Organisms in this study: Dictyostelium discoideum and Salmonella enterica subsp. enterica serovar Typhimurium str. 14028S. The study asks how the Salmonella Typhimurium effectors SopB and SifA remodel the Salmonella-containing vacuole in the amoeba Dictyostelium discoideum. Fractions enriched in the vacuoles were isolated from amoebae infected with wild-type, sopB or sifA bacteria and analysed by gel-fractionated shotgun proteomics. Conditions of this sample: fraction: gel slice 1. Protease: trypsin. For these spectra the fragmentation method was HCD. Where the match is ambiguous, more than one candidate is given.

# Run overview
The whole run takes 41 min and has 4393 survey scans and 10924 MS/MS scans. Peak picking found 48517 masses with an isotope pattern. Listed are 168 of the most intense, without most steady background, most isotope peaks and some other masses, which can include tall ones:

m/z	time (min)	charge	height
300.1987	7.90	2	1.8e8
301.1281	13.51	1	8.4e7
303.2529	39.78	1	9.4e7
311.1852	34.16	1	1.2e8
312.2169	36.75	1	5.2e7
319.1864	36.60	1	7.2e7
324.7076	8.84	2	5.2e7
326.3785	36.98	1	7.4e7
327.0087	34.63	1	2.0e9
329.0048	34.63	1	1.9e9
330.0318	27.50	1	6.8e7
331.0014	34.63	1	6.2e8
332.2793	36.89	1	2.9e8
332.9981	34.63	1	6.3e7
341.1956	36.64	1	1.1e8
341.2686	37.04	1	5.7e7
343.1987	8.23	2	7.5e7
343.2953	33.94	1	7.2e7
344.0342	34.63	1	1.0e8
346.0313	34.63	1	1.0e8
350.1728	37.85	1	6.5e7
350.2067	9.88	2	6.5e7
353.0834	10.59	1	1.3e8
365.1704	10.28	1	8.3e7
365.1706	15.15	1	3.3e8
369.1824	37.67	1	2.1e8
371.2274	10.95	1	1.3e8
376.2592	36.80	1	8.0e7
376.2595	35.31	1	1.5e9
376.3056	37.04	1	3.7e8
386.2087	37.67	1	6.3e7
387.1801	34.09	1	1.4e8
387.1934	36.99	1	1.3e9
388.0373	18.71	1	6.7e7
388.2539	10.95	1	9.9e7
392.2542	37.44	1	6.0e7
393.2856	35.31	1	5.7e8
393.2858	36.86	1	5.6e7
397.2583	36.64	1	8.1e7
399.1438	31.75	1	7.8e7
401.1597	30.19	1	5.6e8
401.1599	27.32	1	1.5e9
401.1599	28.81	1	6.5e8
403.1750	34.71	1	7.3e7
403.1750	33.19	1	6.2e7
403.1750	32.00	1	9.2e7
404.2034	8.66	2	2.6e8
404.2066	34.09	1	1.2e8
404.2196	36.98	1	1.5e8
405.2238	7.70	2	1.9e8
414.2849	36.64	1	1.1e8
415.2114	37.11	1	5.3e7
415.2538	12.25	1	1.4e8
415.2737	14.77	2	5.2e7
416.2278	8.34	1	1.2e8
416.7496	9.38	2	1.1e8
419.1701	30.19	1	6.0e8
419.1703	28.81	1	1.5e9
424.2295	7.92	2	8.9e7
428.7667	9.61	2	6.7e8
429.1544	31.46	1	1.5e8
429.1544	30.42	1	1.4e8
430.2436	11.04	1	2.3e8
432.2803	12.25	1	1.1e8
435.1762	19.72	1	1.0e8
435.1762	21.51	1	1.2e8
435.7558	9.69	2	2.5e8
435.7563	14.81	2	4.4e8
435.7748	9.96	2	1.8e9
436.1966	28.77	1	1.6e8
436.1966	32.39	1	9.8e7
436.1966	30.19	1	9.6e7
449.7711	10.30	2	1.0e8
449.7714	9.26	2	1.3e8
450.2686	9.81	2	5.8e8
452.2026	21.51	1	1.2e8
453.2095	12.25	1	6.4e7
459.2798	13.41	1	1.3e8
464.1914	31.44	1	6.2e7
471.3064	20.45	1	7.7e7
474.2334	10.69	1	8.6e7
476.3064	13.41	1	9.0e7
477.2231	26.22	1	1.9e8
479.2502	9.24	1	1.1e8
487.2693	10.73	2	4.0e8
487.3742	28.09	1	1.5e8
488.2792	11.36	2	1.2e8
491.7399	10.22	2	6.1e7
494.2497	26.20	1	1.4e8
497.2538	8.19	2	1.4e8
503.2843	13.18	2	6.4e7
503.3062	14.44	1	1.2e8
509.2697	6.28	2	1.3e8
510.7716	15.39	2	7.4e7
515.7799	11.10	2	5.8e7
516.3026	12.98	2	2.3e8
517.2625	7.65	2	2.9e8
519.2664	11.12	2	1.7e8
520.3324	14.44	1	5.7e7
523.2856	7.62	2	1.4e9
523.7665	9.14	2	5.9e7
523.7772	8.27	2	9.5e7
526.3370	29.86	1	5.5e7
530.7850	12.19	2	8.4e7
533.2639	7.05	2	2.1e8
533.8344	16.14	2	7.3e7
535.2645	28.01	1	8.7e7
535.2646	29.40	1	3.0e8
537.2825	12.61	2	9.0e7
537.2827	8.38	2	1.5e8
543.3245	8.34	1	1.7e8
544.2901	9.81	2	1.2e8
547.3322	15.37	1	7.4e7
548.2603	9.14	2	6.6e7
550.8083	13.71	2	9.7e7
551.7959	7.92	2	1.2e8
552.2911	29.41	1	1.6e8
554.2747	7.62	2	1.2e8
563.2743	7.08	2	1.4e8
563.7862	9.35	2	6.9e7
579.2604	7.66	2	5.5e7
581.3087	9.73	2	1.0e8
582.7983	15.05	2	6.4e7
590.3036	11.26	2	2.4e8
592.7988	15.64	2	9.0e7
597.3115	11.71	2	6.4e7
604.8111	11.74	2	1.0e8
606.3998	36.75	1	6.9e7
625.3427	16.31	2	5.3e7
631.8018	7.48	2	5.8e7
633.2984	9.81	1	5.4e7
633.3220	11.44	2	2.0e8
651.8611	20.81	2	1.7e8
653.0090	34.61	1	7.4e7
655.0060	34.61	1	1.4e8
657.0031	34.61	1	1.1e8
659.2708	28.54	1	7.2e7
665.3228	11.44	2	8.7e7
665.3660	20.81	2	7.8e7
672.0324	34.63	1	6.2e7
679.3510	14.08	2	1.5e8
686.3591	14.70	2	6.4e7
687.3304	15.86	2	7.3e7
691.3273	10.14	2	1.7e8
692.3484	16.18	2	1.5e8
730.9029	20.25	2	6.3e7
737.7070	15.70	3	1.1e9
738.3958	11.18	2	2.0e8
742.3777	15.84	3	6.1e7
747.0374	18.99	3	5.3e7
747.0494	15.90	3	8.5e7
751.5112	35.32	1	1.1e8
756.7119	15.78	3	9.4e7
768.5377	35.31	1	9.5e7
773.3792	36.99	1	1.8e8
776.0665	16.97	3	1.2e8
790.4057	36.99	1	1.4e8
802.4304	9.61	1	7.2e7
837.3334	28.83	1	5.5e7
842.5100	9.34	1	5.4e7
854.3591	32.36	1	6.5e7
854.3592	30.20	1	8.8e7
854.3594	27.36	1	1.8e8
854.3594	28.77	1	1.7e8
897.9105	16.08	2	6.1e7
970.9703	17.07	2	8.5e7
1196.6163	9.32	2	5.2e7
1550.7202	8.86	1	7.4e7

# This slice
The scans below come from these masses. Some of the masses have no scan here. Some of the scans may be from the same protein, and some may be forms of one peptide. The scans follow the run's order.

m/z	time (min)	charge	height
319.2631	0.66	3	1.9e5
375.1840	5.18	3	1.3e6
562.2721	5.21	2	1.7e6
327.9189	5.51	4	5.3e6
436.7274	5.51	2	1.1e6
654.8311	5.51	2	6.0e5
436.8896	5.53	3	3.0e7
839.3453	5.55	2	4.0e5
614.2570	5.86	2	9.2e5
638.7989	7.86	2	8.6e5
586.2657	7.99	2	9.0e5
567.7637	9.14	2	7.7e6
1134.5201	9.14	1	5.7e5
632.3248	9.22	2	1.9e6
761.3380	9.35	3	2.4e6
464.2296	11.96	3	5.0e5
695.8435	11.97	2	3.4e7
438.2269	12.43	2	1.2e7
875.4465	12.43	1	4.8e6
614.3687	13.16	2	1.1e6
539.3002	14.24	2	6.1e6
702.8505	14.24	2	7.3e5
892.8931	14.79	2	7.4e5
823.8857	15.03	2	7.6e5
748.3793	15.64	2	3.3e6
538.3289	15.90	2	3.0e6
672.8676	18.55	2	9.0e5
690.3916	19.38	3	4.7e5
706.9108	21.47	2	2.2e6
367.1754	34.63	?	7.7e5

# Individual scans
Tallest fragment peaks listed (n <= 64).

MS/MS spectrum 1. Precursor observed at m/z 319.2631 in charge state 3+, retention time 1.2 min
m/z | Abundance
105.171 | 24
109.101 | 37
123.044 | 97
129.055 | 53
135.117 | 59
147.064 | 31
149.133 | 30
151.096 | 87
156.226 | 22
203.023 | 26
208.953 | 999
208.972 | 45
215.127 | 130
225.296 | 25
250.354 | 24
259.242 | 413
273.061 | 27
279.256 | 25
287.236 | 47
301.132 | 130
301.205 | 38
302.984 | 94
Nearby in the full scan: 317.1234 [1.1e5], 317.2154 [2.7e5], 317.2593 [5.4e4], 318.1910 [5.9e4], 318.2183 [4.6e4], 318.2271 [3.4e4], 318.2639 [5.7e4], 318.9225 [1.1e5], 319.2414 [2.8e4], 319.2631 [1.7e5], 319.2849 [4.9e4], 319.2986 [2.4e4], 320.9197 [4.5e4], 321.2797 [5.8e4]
Peptide: none found

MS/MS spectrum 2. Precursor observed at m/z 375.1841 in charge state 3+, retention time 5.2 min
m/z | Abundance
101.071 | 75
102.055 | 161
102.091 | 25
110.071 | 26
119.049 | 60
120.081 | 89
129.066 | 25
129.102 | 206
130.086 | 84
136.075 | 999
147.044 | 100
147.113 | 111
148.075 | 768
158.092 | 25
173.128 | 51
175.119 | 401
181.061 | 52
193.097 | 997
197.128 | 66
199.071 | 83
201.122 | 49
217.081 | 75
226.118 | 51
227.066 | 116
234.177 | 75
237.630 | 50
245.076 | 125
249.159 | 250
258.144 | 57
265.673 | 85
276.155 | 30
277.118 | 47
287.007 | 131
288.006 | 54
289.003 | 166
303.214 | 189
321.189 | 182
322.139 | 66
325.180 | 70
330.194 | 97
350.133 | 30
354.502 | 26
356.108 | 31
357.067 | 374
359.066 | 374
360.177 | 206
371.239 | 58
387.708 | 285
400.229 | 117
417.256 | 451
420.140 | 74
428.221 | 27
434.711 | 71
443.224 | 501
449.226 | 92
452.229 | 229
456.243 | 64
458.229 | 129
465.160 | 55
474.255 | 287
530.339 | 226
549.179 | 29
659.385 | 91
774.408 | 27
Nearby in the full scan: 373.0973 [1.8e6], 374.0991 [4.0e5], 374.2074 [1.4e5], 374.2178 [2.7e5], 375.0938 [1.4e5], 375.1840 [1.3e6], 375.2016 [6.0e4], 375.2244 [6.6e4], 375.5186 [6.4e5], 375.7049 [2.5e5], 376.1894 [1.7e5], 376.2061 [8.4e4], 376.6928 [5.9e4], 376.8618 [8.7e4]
Peptide: (+57.02)-YEDEINKR
Estimated probability: 0.85
Matched peaks: y1 (175.119); y2 (303.214); y3 (417.256); y4 (530.339); y4^2 (265.673); y5 (659.385); y5^2 (330.194); y6 (774.408); y6^2 (387.708); y7^2 (452.229); b2 (350.133); b3 (465.160); y1-NH3 (158.092); y3-NH3 (400.229); y5-H2O^2 (321.189); y7-H2O^2 (443.224); a1 (193.097); a2 (322.139); internal ED-CO (217.081); internal ED-H2O (227.066); internal ED (245.076); imm E (102.055); imm Y (136.075)

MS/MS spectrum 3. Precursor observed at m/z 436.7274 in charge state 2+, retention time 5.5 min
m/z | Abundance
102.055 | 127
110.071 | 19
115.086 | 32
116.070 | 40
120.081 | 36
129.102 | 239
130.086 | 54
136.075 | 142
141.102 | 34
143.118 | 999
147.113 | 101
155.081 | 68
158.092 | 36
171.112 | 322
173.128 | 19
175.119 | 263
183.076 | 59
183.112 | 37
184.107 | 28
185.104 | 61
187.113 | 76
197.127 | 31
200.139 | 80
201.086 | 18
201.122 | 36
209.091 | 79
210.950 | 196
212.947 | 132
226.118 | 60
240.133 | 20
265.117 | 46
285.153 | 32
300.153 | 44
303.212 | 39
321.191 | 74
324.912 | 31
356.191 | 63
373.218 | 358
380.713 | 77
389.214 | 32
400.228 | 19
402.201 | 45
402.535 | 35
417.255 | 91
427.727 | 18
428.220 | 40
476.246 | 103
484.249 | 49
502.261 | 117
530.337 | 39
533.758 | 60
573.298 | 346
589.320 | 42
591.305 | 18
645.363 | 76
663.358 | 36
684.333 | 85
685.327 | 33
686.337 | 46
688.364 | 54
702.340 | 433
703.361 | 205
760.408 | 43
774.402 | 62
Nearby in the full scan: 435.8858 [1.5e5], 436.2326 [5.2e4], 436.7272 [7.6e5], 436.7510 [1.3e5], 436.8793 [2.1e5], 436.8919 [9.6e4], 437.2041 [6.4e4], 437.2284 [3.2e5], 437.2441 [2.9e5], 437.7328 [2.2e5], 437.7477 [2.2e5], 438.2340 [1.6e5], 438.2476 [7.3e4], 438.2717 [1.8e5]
Peptide: GLEAEPTR
Estimated probability: 0.99
Matched peaks: y1 (175.119); y3 (373.218); y4 (502.261); y5 (573.298); y6 (702.340); b2 (171.112); b3 (300.153); y1-NH3 (158.092); y3-NH3 (356.191); y4-H2O (484.249); y6-H2O (684.333); a2 (143.118); internal EA-H2O (183.076); internal EA (201.086); imm E (102.055)

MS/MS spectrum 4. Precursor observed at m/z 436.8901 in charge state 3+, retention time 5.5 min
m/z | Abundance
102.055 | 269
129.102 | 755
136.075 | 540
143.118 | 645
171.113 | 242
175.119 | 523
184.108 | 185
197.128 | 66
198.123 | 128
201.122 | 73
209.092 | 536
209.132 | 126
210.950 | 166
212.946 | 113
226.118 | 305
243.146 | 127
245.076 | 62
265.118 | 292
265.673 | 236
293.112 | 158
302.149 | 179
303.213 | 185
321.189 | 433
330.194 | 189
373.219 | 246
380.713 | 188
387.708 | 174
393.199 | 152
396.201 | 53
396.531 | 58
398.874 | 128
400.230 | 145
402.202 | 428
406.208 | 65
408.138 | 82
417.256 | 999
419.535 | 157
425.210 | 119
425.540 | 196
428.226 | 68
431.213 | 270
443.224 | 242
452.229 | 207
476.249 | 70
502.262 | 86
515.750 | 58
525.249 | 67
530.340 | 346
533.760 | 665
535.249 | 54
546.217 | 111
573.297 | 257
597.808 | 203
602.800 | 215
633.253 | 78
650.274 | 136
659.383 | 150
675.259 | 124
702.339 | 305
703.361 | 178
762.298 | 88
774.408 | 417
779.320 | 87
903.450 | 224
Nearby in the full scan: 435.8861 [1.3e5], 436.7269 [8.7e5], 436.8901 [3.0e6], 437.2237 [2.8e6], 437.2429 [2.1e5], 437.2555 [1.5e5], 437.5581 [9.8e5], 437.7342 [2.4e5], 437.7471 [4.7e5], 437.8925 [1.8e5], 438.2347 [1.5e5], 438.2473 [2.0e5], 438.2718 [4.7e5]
Against scan 2, the neutral mass is about 185.12 Da heavier. Recurring here: that scan's y3, y4, y4^2, y5, y5^2, y6, y6^2 and y7^2. Moved by the same mass: that scan's b2 to 535.249 (b4 here), b3 to 650.274 (b5 here).
Peptide: NKYEDEINKR
Estimated probability: 0.99
Matched peaks: y1 (175.119); y2 (303.213); y3 (417.256); y3^2 (209.132); y4 (530.340); y4^2 (265.673); y5 (659.383); y5^2 (330.194); y6 (774.408); y6^2 (387.708); y7 (903.450); y7^2 (452.229); y8^2 (533.760); y9^2 (597.808); y9^3 (398.874); b2 (243.146); b3 (406.208); b4 (535.249); b5 (650.274); b6 (779.320); y3-NH3 (400.230); y5-H2O^2 (321.189); y7-H2O^2 (443.224); y8-NH3^2 (525.249); b2-NH3 (226.118); b5-NH3 (633.253); b6-NH3 (762.298); precursor-NH3^3 (431.213); internal ED (245.076); internal YE-CO (265.118); internal YE (293.112); internal YED (408.138); imm E (102.055); imm Y (136.075)
Another precursor seems to contribute: GLEAEPTR/2 at m/z 436.73, with b2 (171.113); y3 (373.219); y4 (502.262); y5 (573.297); y6 (702.339)

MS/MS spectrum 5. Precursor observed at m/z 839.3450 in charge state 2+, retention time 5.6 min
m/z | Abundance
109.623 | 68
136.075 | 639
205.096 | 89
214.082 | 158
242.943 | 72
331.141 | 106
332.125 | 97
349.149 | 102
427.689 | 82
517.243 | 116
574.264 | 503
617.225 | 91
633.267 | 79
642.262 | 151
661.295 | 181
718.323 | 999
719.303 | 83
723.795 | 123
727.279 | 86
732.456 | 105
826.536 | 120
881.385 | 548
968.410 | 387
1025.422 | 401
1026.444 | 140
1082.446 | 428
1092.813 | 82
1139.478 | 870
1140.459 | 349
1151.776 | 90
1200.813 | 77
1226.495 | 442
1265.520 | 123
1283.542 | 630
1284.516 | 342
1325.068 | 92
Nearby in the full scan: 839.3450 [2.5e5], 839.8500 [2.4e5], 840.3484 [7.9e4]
Peptide: GSSYGSGGGSYGSGGGGGGGR
Estimated probability: 0.99
Matched peaks: y7 (517.243); y8 (574.264); y9 (661.295); y10 (718.323); y11 (881.385); y12 (968.410); y13 (1025.422); y14 (1082.446); y15 (1139.478); y16 (1226.495); y17 (1283.542); y17^2 (642.262); y18^2 (723.795); y17-H2O (1265.520); y17-H2O^2 (633.267); b3-H2O (214.082); imm Y (136.075)

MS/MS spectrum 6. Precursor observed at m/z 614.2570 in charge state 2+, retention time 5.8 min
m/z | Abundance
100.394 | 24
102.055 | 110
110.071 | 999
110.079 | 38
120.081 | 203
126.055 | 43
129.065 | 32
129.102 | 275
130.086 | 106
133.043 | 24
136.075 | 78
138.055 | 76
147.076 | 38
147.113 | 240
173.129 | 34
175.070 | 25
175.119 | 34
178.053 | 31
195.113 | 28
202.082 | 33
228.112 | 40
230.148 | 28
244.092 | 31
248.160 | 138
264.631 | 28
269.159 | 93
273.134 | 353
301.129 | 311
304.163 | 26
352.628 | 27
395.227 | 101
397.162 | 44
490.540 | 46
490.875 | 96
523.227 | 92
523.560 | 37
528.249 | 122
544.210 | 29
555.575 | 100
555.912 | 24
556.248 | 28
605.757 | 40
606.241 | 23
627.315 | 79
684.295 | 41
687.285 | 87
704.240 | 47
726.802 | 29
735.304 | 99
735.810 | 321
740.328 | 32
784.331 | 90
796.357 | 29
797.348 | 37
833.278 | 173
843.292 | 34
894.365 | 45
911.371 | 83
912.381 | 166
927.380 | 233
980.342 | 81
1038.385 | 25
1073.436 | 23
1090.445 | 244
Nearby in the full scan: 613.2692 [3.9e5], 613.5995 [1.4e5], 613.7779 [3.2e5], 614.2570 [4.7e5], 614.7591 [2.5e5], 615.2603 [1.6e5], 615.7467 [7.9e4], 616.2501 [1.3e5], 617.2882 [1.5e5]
Peptide: HYNEC(+57.02)EFTK
Estimated probability: 0.99
Matched peaks: y1 (147.113); y2 (248.160); y3 (395.227); y5 (684.295); y7 (927.380); y8 (1090.445); b2 (301.129); b4 (544.210); b5 (704.240); b5^2 (352.628); b6 (833.278); b7 (980.342); y1-H2O (129.102); y1-NH3 (130.086); y2-H2O (230.148); y8-NH3 (1073.436); b3-H2O (397.162); a2 (273.134); internal NE (244.092); imm E (102.055); imm H (110.071); imm F (120.081); imm C(cam) (133.043); imm Y (136.075)

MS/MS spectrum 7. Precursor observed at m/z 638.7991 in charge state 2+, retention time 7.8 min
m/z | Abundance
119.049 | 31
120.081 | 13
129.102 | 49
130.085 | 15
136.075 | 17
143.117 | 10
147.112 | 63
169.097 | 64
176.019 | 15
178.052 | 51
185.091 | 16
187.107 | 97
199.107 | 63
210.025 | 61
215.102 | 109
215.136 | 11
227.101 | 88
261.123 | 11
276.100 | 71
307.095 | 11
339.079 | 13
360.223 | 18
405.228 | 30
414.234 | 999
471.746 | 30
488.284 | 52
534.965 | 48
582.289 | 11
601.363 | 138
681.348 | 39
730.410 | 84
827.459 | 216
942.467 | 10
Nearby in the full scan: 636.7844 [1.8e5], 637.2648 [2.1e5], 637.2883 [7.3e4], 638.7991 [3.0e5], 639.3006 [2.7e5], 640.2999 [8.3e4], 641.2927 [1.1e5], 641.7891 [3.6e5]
Peptide: unidentified

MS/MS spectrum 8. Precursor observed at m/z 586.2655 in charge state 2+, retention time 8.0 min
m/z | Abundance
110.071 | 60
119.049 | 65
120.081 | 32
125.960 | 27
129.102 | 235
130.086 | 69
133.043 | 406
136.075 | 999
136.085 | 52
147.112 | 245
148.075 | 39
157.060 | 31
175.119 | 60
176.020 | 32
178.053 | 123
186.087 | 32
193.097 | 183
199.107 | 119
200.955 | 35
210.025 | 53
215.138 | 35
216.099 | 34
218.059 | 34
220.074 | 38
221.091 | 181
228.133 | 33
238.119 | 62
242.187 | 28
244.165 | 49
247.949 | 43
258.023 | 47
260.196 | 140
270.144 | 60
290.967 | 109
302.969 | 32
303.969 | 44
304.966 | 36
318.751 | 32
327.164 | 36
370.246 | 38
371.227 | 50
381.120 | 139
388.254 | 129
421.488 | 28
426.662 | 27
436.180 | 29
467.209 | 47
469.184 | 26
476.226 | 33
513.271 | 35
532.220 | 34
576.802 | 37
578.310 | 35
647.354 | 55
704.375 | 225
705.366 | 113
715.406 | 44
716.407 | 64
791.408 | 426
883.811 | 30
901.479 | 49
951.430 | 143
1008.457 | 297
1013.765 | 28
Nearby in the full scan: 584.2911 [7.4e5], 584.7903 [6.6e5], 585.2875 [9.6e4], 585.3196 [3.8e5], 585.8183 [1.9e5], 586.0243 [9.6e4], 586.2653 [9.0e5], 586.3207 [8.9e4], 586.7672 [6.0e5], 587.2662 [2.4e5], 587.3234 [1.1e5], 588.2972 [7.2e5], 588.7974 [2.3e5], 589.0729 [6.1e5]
Peptide: YGC(+57.02)SGC(+57.02)VQLK
Estimated probability: 0.99
Matched peaks: y1 (147.112); y2 (260.196); y3 (388.254); y5 (647.354); y6 (704.375); y7 (791.408); y8 (951.430); y8^2 (476.226); y9 (1008.457); b2 (221.091); b3 (381.120); y1-H2O (129.102); y1-NH3 (130.086); y2-H2O (242.187); y3-H2O (370.246); y3-NH3 (371.227); a2 (193.097); internal GC(+57.02) (218.059); internal VQ (228.133); imm C(cam) (133.043); imm Y (136.075)

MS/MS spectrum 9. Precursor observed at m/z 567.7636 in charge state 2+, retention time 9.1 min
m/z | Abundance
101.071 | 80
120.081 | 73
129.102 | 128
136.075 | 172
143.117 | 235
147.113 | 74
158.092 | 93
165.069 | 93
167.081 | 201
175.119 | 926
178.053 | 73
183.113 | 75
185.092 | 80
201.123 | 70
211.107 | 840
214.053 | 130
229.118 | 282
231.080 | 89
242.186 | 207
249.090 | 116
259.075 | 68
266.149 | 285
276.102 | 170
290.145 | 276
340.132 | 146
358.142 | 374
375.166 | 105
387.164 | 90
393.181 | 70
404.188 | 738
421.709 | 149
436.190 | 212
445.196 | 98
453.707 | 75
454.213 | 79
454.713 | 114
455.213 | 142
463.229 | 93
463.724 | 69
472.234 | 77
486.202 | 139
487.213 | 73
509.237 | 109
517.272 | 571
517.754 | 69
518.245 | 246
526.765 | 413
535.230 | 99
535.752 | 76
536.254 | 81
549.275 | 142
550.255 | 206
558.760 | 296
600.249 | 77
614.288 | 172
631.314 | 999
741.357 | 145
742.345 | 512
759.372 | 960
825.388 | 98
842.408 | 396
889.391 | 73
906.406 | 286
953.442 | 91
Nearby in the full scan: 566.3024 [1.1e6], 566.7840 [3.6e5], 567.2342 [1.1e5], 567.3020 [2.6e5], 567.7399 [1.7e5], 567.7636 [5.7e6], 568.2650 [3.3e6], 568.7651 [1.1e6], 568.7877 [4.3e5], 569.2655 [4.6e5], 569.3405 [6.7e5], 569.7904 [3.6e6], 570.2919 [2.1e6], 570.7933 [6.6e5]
Peptide: (+27.99)-VTM(+15.99)QNLNDR
Estimated probability: 0.90
Matched peaks: y1 (175.119); y2 (290.145); y3 (404.188); y4 (517.272); y5 (631.314); y6 (759.372); y7 (906.406); y7^2 (453.707); b2 (229.118); y1-NH3 (158.092); y3-NH3 (387.164); y5-NH3 (614.288); y6-H2O (741.357); y6-NH3 (742.345); y7-CH4SO (842.408); y7-CH4SO^2 (421.709); y7-NH3^2 (445.196); b2-H2O (211.107); b3-H2O (358.142); b4-H2O (486.202); a2 (201.123); precursor-H2O^2 (558.760); internal TM(+15.99)-H2O (231.080); internal TM(+15.99) (249.090); internal M(+15.99)Q (276.102); imm Q (101.071); y7^2+i (454.213)

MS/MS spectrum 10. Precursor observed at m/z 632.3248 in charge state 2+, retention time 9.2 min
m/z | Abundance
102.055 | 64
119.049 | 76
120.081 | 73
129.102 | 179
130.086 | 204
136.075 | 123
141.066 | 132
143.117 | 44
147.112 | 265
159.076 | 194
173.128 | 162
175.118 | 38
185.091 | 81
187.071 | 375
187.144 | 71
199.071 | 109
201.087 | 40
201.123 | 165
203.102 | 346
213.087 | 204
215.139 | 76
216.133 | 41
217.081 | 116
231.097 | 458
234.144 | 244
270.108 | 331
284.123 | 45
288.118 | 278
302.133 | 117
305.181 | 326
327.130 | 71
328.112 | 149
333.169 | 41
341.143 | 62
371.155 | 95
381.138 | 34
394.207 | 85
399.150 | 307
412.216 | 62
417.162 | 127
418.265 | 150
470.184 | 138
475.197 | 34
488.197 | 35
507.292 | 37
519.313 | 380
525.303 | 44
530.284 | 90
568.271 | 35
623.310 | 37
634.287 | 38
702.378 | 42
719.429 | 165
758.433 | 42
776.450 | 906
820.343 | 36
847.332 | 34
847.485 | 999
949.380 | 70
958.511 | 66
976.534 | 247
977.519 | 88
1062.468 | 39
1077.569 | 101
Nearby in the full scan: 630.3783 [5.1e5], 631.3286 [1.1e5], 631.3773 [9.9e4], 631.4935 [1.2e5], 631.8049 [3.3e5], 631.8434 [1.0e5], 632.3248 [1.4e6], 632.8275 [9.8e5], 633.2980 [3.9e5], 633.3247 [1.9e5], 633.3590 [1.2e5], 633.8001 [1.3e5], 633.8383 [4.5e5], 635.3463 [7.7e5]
Peptide: ADTEAGSITLASK
Estimated probability: 0.99
Matched peaks: y1 (147.112); y2 (234.144); y3 (305.181); y4 (418.265); y5 (519.313); y7 (719.429); y8 (776.450); y9 (847.485); y10 (976.534); y11 (1077.569); b2 (187.071); b3 (288.118); b4 (417.162); b5 (488.197); y1-H2O (129.102); y1-NH3 (130.086); y2-H2O (216.133); y8-H2O (758.433); y10-H2O (958.511); y11-H2O^2 (530.284); b3-H2O (270.108); b4-H2O (399.150); b5-H2O (470.184); a2 (159.076); internal SI-CO (173.128); internal IT-CO (187.144); internal DT-H2O (199.071); internal EA (201.087); internal SI (201.123); internal TE-CO (203.102); internal TE-H2O (213.087); internal IT (215.139); internal DT (217.081); internal TE (231.097); internal TEA-H2O (284.123); internal TEA (302.133); imm E (102.055)

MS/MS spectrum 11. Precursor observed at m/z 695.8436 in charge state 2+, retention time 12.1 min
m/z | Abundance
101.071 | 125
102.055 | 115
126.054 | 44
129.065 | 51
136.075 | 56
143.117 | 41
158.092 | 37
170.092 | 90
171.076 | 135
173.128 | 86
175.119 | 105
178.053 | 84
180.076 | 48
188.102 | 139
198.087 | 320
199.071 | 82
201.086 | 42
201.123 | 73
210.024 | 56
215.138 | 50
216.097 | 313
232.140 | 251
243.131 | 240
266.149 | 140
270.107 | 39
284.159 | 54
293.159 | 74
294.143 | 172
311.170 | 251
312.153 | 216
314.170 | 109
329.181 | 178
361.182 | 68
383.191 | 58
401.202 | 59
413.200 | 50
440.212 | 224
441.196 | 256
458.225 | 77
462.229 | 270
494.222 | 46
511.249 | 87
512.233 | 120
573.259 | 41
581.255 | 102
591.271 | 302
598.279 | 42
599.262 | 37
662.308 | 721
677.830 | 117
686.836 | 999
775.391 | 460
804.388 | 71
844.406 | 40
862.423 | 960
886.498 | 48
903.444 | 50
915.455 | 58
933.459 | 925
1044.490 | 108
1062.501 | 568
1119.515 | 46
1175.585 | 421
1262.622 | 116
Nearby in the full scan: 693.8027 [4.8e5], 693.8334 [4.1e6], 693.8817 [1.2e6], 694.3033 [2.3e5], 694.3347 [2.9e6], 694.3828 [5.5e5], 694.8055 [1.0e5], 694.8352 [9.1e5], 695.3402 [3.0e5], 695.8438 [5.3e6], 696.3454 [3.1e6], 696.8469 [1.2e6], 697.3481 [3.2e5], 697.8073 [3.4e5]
Peptide: QSLEASLAETEGR
Estimated probability: 0.99
Matched peaks: y1 (175.119); y2 (232.140); y3 (361.182); y4 (462.229); y5 (591.271); y6 (662.308); y7 (775.391); y8 (862.423); y9 (933.459); y10 (1062.501); y11 (1175.585); y12 (1262.622); b2 (216.097); b3 (329.181); b4 (458.225); y1-NH3 (158.092); y5-H2O (573.259); y8-H2O (844.406); y9-H2O (915.455); y10-H2O (1044.490); b2-H2O (198.087); b2-NH3 (199.071); b3-H2O (311.170); b3-NH3 (312.153); b4-H2O (440.212); b4-NH3 (441.196); b5-H2O (511.249); b5-NH3 (512.233); b6-H2O (598.279); b6-NH3 (599.262); a1 (101.071); a2 (188.102); precursor-H2O^2 (686.836); internal SL-CO (173.128); internal EA (201.086); internal SL (201.123); internal LE-CO (215.138); internal LE (243.131); internal LEA (314.170); internal SLEA (401.202); imm E (102.055)

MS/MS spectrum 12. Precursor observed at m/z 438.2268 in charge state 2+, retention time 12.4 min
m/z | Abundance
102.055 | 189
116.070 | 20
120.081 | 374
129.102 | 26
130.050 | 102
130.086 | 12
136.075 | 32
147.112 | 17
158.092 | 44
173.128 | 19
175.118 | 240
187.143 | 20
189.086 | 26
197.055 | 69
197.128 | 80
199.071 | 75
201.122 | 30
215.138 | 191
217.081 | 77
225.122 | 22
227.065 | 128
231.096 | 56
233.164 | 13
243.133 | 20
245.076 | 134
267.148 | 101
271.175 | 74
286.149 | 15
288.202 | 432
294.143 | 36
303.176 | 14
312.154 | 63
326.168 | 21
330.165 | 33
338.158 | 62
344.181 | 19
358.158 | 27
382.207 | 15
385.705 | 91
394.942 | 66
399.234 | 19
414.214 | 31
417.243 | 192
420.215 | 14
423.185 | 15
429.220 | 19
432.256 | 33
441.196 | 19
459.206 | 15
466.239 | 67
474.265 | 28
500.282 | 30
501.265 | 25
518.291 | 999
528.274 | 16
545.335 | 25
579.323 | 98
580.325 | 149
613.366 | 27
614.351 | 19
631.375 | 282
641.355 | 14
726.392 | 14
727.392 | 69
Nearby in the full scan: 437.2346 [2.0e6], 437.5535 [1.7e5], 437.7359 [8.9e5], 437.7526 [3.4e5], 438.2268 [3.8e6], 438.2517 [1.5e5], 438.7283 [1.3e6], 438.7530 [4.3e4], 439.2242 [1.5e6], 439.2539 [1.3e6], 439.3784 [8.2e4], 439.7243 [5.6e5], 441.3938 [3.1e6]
Peptide: (+27.99)-SEITELR
Estimated probability: 0.85
Matched peaks: y1 (175.118); y2 (288.202); y3 (417.243); y4 (518.291); y5 (631.375); b2 (245.076); b3 (358.158); b4 (459.206); y1-NH3 (158.092); y2-NH3 (271.175); y3-H2O (399.234); y4-H2O (500.282); y4-NH3 (501.265); y5-H2O (613.366); y5-NH3 (614.351); b2-H2O (227.065); b4-H2O (441.196); a2 (217.081); a3 (330.165); precursor-H2O^2 (429.220); internal IT-CO (187.143); internal IT-H2O (197.128); internal IT (215.138); internal EI-H2O (225.122); internal TE (231.096); internal EI (243.133); internal EIT-H2O (326.168); internal EIT (344.181); imm E (102.055)

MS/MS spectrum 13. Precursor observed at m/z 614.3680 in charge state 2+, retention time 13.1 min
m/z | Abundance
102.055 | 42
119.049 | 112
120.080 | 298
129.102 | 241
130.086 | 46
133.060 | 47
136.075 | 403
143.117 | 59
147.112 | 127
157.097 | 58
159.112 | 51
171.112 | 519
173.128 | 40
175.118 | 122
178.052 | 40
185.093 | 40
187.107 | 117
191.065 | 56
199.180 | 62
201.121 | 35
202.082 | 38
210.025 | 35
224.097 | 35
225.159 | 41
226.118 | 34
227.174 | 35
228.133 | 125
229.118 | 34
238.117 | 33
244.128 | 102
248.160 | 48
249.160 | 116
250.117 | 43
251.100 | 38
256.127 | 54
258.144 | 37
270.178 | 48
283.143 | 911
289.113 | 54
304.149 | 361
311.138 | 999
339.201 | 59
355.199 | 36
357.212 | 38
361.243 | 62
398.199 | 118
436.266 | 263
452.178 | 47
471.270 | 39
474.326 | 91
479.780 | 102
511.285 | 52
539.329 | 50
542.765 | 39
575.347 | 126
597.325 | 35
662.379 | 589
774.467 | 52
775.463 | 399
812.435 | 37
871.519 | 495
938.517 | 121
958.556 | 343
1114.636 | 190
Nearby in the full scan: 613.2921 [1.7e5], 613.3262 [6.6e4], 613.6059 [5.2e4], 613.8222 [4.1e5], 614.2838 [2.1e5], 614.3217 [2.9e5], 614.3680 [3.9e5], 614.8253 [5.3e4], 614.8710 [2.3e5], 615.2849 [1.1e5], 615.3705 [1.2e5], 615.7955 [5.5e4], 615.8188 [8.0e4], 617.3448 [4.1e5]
Peptide: IGVSPSNVILTK
Estimated probability: 0.99
Matched peaks: y1 (147.112); y2 (248.160); y3 (361.243); y4 (474.326); y7 (774.467); y8 (871.519); y8^2 (436.266); y9 (958.556); y9^2 (479.780); y11 (1114.636); b2 (171.112); b3 (270.178); b4 (357.212); y1-H2O (129.102); y1-NH3 (130.086); y9-NH3^2 (471.270); b4-H2O (339.201); a2 (143.117); internal GVS-H2O (226.118); internal GVS (244.128); internal PSNV (398.199); internal PSNVI (511.285)

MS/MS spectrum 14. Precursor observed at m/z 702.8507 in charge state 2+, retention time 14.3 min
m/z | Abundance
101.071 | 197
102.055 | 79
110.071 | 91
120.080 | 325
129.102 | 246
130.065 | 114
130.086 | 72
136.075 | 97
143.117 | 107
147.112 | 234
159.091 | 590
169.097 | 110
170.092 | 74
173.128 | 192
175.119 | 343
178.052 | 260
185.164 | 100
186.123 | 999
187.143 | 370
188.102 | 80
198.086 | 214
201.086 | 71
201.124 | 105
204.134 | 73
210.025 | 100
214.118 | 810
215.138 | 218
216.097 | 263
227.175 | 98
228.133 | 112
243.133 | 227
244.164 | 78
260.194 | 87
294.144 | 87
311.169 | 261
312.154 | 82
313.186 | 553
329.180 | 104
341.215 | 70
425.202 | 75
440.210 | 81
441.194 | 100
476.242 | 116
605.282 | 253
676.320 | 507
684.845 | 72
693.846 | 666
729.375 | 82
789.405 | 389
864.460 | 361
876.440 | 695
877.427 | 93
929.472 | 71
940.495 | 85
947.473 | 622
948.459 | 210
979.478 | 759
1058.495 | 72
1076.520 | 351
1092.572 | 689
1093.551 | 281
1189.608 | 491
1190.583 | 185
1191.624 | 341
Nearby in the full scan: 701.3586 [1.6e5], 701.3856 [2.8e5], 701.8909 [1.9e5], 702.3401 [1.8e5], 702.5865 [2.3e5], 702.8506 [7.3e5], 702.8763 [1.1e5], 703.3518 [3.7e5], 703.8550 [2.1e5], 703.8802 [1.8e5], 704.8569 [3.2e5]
Compared with scan 11, this peptide measures about 14.01 Da heavier. The peaks in common include that scan's b2, b3 and y1. Shifted by that mass: that scan's y4 to 476.242, y5 to 605.282, y6 to 676.320, y7 to 789.405, y8 to 876.440.
Peptide: QSLEASLAETE(+14.02)GR
Estimated probability: 0.75
Alternative assignments: QSLEASLAE(+14.02)TEGR (0.10)
The fragments leave the site open.
Matched peaks (top candidate): y1 (175.119); y4 (476.242); y5 (605.282); y6 (676.320); y7 (789.405); y8 (876.440); y9 (947.473); y10 (1076.520); y11 (1189.608); b2 (216.097); b3 (329.180); b7 (729.375); y9-H2O (929.472); y10-H2O (1058.495); b2-H2O (198.086); b3-H2O (311.169); b3-NH3 (312.154); b4-H2O (440.210); b4-NH3 (441.194); a1 (101.071); a2 (188.102); precursor-H2O^2 (693.846); imm E (102.055)

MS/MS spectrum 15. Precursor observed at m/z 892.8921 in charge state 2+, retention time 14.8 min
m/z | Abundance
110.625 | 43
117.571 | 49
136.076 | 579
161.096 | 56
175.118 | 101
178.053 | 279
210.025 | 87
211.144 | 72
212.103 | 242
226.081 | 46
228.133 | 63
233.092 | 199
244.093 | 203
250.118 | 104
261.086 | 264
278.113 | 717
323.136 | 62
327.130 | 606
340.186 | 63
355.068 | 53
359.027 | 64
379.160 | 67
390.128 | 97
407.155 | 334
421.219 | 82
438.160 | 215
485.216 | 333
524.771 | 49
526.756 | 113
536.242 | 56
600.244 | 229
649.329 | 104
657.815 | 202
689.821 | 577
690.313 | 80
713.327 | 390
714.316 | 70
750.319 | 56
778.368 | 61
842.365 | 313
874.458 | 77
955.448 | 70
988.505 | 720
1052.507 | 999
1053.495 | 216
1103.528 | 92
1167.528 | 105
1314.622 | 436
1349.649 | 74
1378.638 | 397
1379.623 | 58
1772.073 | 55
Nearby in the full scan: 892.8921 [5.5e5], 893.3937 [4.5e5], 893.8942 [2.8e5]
Peptide: YNEPNDPLEIDYM(+15.99)R
Estimated probability: 0.99
Matched peaks: y1 (175.118); y3 (485.216); y4 (600.244); y5 (713.327); y6 (842.365); y7 (955.448); y8 (1052.507); y8^2 (526.756); y9 (1167.528); y11 (1378.638); y11^2 (689.821); b2 (278.113); b3 (407.155); y3-CH4SO (421.219); y4-CH4SO (536.242); y5-CH4SO (649.329); y6-CH4SO (778.368); y8-CH4SO (988.505); y9-CH4SO (1103.528); y11-CH4SO (1314.622); y11-CH4SO^2 (657.815); b2-NH3 (261.086); b3-NH3 (390.128); a2 (250.118); a3 (379.160); internal PL (211.144); internal PN (212.103); internal NE-H2O (226.081); internal NE (244.093); internal PND (327.130); internal PLE (340.186); imm Y (136.076)

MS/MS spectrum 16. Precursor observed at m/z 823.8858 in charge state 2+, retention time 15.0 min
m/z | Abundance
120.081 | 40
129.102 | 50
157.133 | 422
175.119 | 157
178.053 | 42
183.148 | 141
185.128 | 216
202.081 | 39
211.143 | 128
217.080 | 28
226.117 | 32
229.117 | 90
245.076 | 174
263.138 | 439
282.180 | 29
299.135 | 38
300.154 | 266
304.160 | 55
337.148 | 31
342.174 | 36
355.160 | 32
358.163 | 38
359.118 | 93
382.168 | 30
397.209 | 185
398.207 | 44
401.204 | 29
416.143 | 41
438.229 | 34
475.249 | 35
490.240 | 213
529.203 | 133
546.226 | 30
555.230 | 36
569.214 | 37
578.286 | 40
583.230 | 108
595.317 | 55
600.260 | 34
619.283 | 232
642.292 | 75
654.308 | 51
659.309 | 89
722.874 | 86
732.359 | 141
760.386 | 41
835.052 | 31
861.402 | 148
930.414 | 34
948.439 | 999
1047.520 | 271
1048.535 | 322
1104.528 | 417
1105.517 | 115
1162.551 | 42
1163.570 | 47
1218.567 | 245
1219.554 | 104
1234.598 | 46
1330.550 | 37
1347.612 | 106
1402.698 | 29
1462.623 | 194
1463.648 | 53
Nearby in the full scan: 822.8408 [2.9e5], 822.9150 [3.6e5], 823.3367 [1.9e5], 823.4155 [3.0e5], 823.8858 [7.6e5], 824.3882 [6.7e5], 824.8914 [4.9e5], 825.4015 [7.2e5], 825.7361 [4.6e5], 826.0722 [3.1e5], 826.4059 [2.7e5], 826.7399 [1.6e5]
Peptide: ALDENGVSEIEWER
Estimated probability: 0.99
Matched peaks: y1 (175.119); y2 (304.160); y3 (490.240); y4 (619.283); y5 (732.359); y6 (861.402); y7 (948.439); y8 (1047.520); y9 (1104.528); y10 (1218.567); y11 (1347.612); y12 (1462.623); b2 (185.128); b3 (300.154); b6 (600.260); y7-H2O (930.414); b6-NH3 (583.230); a2 (157.133); internal SE (217.080); internal LD (229.117); internal DE (245.076); internal LDE (358.163); internal DEN (359.118)

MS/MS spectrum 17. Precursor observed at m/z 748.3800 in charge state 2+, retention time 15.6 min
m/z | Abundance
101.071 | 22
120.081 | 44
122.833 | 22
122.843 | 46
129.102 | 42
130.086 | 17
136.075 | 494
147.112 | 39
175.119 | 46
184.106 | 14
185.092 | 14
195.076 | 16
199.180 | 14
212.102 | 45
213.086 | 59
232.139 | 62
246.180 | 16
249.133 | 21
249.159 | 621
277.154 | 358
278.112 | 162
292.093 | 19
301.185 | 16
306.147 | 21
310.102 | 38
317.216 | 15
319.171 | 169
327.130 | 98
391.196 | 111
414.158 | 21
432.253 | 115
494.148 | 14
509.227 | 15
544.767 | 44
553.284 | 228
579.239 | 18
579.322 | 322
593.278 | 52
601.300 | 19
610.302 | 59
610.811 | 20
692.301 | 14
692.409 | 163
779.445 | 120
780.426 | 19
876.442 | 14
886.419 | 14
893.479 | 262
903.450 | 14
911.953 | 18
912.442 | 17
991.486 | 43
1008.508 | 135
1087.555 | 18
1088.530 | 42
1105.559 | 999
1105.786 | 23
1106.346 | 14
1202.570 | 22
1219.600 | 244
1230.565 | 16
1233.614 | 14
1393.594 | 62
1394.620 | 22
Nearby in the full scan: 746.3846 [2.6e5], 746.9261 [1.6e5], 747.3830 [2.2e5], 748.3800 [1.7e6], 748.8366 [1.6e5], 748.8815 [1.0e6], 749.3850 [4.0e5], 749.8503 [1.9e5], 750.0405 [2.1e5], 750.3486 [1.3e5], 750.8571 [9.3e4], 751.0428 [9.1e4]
Peptide: LYNPDNSIFLSGR
Estimated probability: 0.99
Matched peaks: y1 (175.119); y2 (232.139); y3 (319.171); y4 (432.253); y5 (579.322); y6 (692.409); y7 (779.445); y8 (893.479); y9 (1008.508); y10 (1105.559); y10^2 (553.284); y11 (1219.600); y11^2 (610.302); b2 (277.154); b3 (391.196); y9-NH3 (991.486); y10-H2O (1087.555); y10-NH3 (1088.530); y10-NH3^2 (544.767); y11-NH3 (1202.570); y11-H2O^2 (601.300); a2 (249.159); internal NP-CO (184.106); internal PD-CO (185.092); internal NP (212.102); internal PD (213.086); internal YN (278.112); internal NPD (327.130); internal PDNS (414.158); imm F (120.081); imm Y (136.075)

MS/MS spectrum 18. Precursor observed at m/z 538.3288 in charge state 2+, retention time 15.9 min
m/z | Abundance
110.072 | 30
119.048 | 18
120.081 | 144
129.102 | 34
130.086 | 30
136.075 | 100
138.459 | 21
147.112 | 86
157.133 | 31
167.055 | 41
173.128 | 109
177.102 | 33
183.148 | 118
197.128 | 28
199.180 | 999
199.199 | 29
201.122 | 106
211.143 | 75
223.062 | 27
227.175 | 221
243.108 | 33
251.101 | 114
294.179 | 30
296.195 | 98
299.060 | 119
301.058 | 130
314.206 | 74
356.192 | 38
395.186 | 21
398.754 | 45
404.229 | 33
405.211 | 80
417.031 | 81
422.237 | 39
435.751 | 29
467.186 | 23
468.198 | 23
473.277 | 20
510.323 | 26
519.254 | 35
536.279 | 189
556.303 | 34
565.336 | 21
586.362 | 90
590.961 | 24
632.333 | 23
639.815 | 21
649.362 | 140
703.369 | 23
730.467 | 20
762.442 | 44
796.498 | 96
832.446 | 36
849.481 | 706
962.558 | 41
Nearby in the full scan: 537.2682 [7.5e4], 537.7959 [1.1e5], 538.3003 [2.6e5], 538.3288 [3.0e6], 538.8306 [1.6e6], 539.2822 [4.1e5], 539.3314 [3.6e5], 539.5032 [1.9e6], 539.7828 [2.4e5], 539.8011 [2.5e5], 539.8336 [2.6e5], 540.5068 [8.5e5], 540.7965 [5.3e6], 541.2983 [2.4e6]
Peptide: IISLINQFK
Estimated probability: 0.98
Matched peaks: y1 (147.112); y2 (294.179); y3 (422.237); y4 (536.279); y5 (649.362); y6 (762.442); y7 (849.481); y8 (962.558); b2 (227.175); b3 (314.206); y1-H2O (129.102); y1-NH3 (130.086); y3-H2O (404.229); y3-NH3 (405.211); y4-NH3 (519.254); y5-NH3 (632.333); y7-NH3 (832.446); b3-H2O (296.195); a2 (199.180); internal IS-CO (173.128); internal IS (201.122); internal NQ (243.108); internal INQ (356.192); imm F (120.081)

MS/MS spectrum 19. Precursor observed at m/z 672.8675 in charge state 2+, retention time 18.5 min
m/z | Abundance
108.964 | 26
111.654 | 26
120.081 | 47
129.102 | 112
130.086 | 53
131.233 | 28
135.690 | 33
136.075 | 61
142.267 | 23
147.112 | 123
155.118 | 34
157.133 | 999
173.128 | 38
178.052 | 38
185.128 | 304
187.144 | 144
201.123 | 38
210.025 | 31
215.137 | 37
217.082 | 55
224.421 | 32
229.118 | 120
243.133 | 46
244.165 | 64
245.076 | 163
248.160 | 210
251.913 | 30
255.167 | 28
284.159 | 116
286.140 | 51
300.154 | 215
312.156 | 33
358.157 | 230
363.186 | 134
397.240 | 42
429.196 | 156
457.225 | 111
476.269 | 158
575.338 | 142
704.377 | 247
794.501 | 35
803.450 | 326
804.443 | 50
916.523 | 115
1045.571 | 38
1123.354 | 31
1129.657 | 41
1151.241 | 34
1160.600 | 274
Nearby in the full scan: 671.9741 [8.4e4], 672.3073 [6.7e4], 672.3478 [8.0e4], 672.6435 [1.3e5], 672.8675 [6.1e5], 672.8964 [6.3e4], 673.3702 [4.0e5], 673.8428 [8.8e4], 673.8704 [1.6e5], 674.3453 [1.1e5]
Peptide: AIDELVEVLDTK
Estimated probability: 0.99
Matched peaks: y1 (147.112); y2 (248.160); y3 (363.186); y4 (476.269); y5 (575.338); y6 (704.377); y7 (803.450); y8 (916.523); y9 (1045.571); y10 (1160.600); b2 (185.128); b3 (300.154); b4 (429.196); y1-H2O (129.102); y1-NH3 (130.086); a2 (157.133); internal ID-CO (201.123); internal EL-CO (215.137); internal DT (217.082); internal ID (229.118); internal EL (243.133); internal DE (245.076); internal IDE (358.157); internal DELV (457.225)

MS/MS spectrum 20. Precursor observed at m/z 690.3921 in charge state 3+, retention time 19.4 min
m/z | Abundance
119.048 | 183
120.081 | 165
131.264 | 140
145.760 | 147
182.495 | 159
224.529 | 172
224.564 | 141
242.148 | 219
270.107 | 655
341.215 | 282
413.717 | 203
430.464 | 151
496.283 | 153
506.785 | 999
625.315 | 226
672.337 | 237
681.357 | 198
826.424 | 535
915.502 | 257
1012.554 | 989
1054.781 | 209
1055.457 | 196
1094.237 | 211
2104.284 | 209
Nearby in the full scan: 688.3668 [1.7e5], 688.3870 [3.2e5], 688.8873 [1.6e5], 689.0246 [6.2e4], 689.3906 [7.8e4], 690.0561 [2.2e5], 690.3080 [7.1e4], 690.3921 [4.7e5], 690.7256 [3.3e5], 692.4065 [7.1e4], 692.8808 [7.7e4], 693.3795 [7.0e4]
Peptide: LQVVSSETLVPGDIIEIQK isolated at M+1
Estimated probability: 0.60
Matched peaks: y8 (915.502); y9 (1012.554); y9^2 (506.785); b2 (242.148); b3 (341.215); b8-H2O (826.424); internal PGD (270.107); internal PGDIIE (625.315)

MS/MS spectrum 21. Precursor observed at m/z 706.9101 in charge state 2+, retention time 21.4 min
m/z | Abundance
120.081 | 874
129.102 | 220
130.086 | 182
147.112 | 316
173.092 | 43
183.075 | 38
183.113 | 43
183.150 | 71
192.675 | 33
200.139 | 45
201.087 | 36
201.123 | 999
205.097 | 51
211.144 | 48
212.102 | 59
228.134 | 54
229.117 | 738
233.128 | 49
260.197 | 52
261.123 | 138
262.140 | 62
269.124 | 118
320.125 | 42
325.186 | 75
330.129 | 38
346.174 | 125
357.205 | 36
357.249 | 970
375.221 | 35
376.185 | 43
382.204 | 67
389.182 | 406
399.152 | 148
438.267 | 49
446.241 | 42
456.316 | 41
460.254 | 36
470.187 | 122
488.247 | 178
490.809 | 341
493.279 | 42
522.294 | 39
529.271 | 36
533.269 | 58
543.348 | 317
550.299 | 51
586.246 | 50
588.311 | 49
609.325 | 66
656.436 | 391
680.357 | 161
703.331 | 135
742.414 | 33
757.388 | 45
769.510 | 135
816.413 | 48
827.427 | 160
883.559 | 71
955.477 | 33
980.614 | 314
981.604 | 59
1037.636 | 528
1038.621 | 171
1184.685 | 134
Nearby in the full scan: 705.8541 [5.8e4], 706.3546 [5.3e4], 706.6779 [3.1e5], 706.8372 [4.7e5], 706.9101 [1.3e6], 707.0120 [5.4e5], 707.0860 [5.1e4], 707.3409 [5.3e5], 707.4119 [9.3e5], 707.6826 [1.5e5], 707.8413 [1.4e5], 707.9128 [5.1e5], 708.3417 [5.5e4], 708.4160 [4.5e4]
Peptide: DLFGPNLISVPLK
Estimated probability: 0.99
Matched peaks: y1 (147.112); y2 (260.197); y3 (357.249); y4 (456.316); y5 (543.348); y6 (656.436); y7 (769.510); y8 (883.559); y9 (980.614); y9^2 (490.809); y10 (1037.636); b2 (229.117); b3 (376.185); b7 (757.388); y1-H2O (129.102); y1-NH3 (130.086); a2 (201.123); internal PL-CO (183.150); internal NL-CO (200.139); internal FG (205.097); internal PL (211.144); internal PN (212.102); internal NL (228.134); internal GPN (269.124); internal PNL (325.186); internal GPNL (382.204); internal PNLI (438.267); imm F (120.081)

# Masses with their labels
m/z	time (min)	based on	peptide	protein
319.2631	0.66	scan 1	unknown	-
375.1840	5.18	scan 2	(+57.02)-YEDEINKR	KRT1 of Homo sapiens (or a close relative), a contaminant
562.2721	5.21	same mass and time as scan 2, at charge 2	(+57.02)-YEDEINKR	KRT1 of Homo sapiens (or a close relative), a contaminant
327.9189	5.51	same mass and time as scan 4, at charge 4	NKYEDEINKR	KRT1 of Homo sapiens (or a close relative), a contaminant
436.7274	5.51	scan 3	GLEAEPTR	crsA
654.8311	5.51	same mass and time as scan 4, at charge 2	NKYEDEINKR	KRT1 of Homo sapiens (or a close relative), a contaminant
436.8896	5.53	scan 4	NKYEDEINKR	KRT1 of Homo sapiens (or a close relative), a contaminant
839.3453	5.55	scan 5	GSSYGSGGGSYGSGGGGGGGR	KRT1 of Homo sapiens (or a close relative), a contaminant
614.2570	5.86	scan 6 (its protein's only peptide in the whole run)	HYNEC(+57.02)EFTK	DDB_G0278163 (rests on one peptide)
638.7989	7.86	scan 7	unknown	-
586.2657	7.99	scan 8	YGC(+57.02)SGC(+57.02)VQLK	ost3
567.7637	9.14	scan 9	(+27.99)-VTM(+15.99)QNLNDR	KRT10 of Homo sapiens (or a close relative), a contaminant
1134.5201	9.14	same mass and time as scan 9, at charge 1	(+27.99)-VTM(+15.99)QNLNDR	KRT10 of Homo sapiens (or a close relative), a contaminant
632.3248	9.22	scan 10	ADTEAGSITLASK	ubiad1
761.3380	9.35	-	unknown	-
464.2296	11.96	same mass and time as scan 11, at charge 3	QSLEASLAETEGR	KRT10 of Homo sapiens (or a close relative), a contaminant
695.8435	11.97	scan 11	QSLEASLAETEGR	KRT10 of Homo sapiens (or a close relative), a contaminant
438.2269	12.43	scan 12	(+27.99)-SEITELR	KRT10 of Homo sapiens (or a close relative), a contaminant
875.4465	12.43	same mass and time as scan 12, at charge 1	(+27.99)-SEITELR	KRT10 of Homo sapiens (or a close relative), a contaminant
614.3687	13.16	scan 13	IGVSPSNVILTK	rpl26
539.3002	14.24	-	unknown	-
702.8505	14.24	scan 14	QSLEASLAETE(+14.02)GR (site uncertain)	KRT10 of Homo sapiens (or a close relative), a contaminant
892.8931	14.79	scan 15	YNEPNDPLEIDYM(+15.99)R	Cation-transporting ATPase (Q54X63)
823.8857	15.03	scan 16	ALDENGVSEIEWER	crsA
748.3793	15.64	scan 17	LYNPDNSIFLSGR	crsA
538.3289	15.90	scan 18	IISLINQFK	ubiad1
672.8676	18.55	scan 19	AIDELVEVLDTK	tufm
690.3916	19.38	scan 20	LQVVSSETLVPGDIIEIQK isolated at M+1 (uncertain)	Cation-transporting ATPase (Q54X63), if the peptide is right
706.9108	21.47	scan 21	DLFGPNLISVPLK	Cation-transporting ATPase (Q54X63)
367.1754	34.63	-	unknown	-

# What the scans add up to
- Scans 2, 4 and 5: 3 peptides of Keratin, type II cytoskeletal 1 (KRT1, P04264, Homo sapiens), a common contaminant. These scans cover residues 268-277 and 529-549 of its 644 residues.
- Scans 3, 16 and 17: 3 peptides of Ceramide synthase (crsA, Q54S87). These scans cover residues 2-28 and 307-314 of its 341 residues.
- Scans 9, 11, 12 and 14: 3 peptides of Keratin, type I cytoskeletal 10 (KRT10, P13645, Homo sapiens), a common contaminant. These scans cover residues 148-156, 363-369 and 387-399 of its 584 residues.
- Scans 10 and 18: 2 peptides of UbiA prenyltransferase domain-containing protein 1 (ubiad1, Q54K99). These scans cover residues 236-248 and 291-299 of its 330 residues.
- Scans 15 and 21: 2 peptides of Cation-transporting ATPase (DDB_G0279183, Q54X63). These scans cover residues 19-32 and 166-178 of its 1158 residues. Scan 20 may belong here too.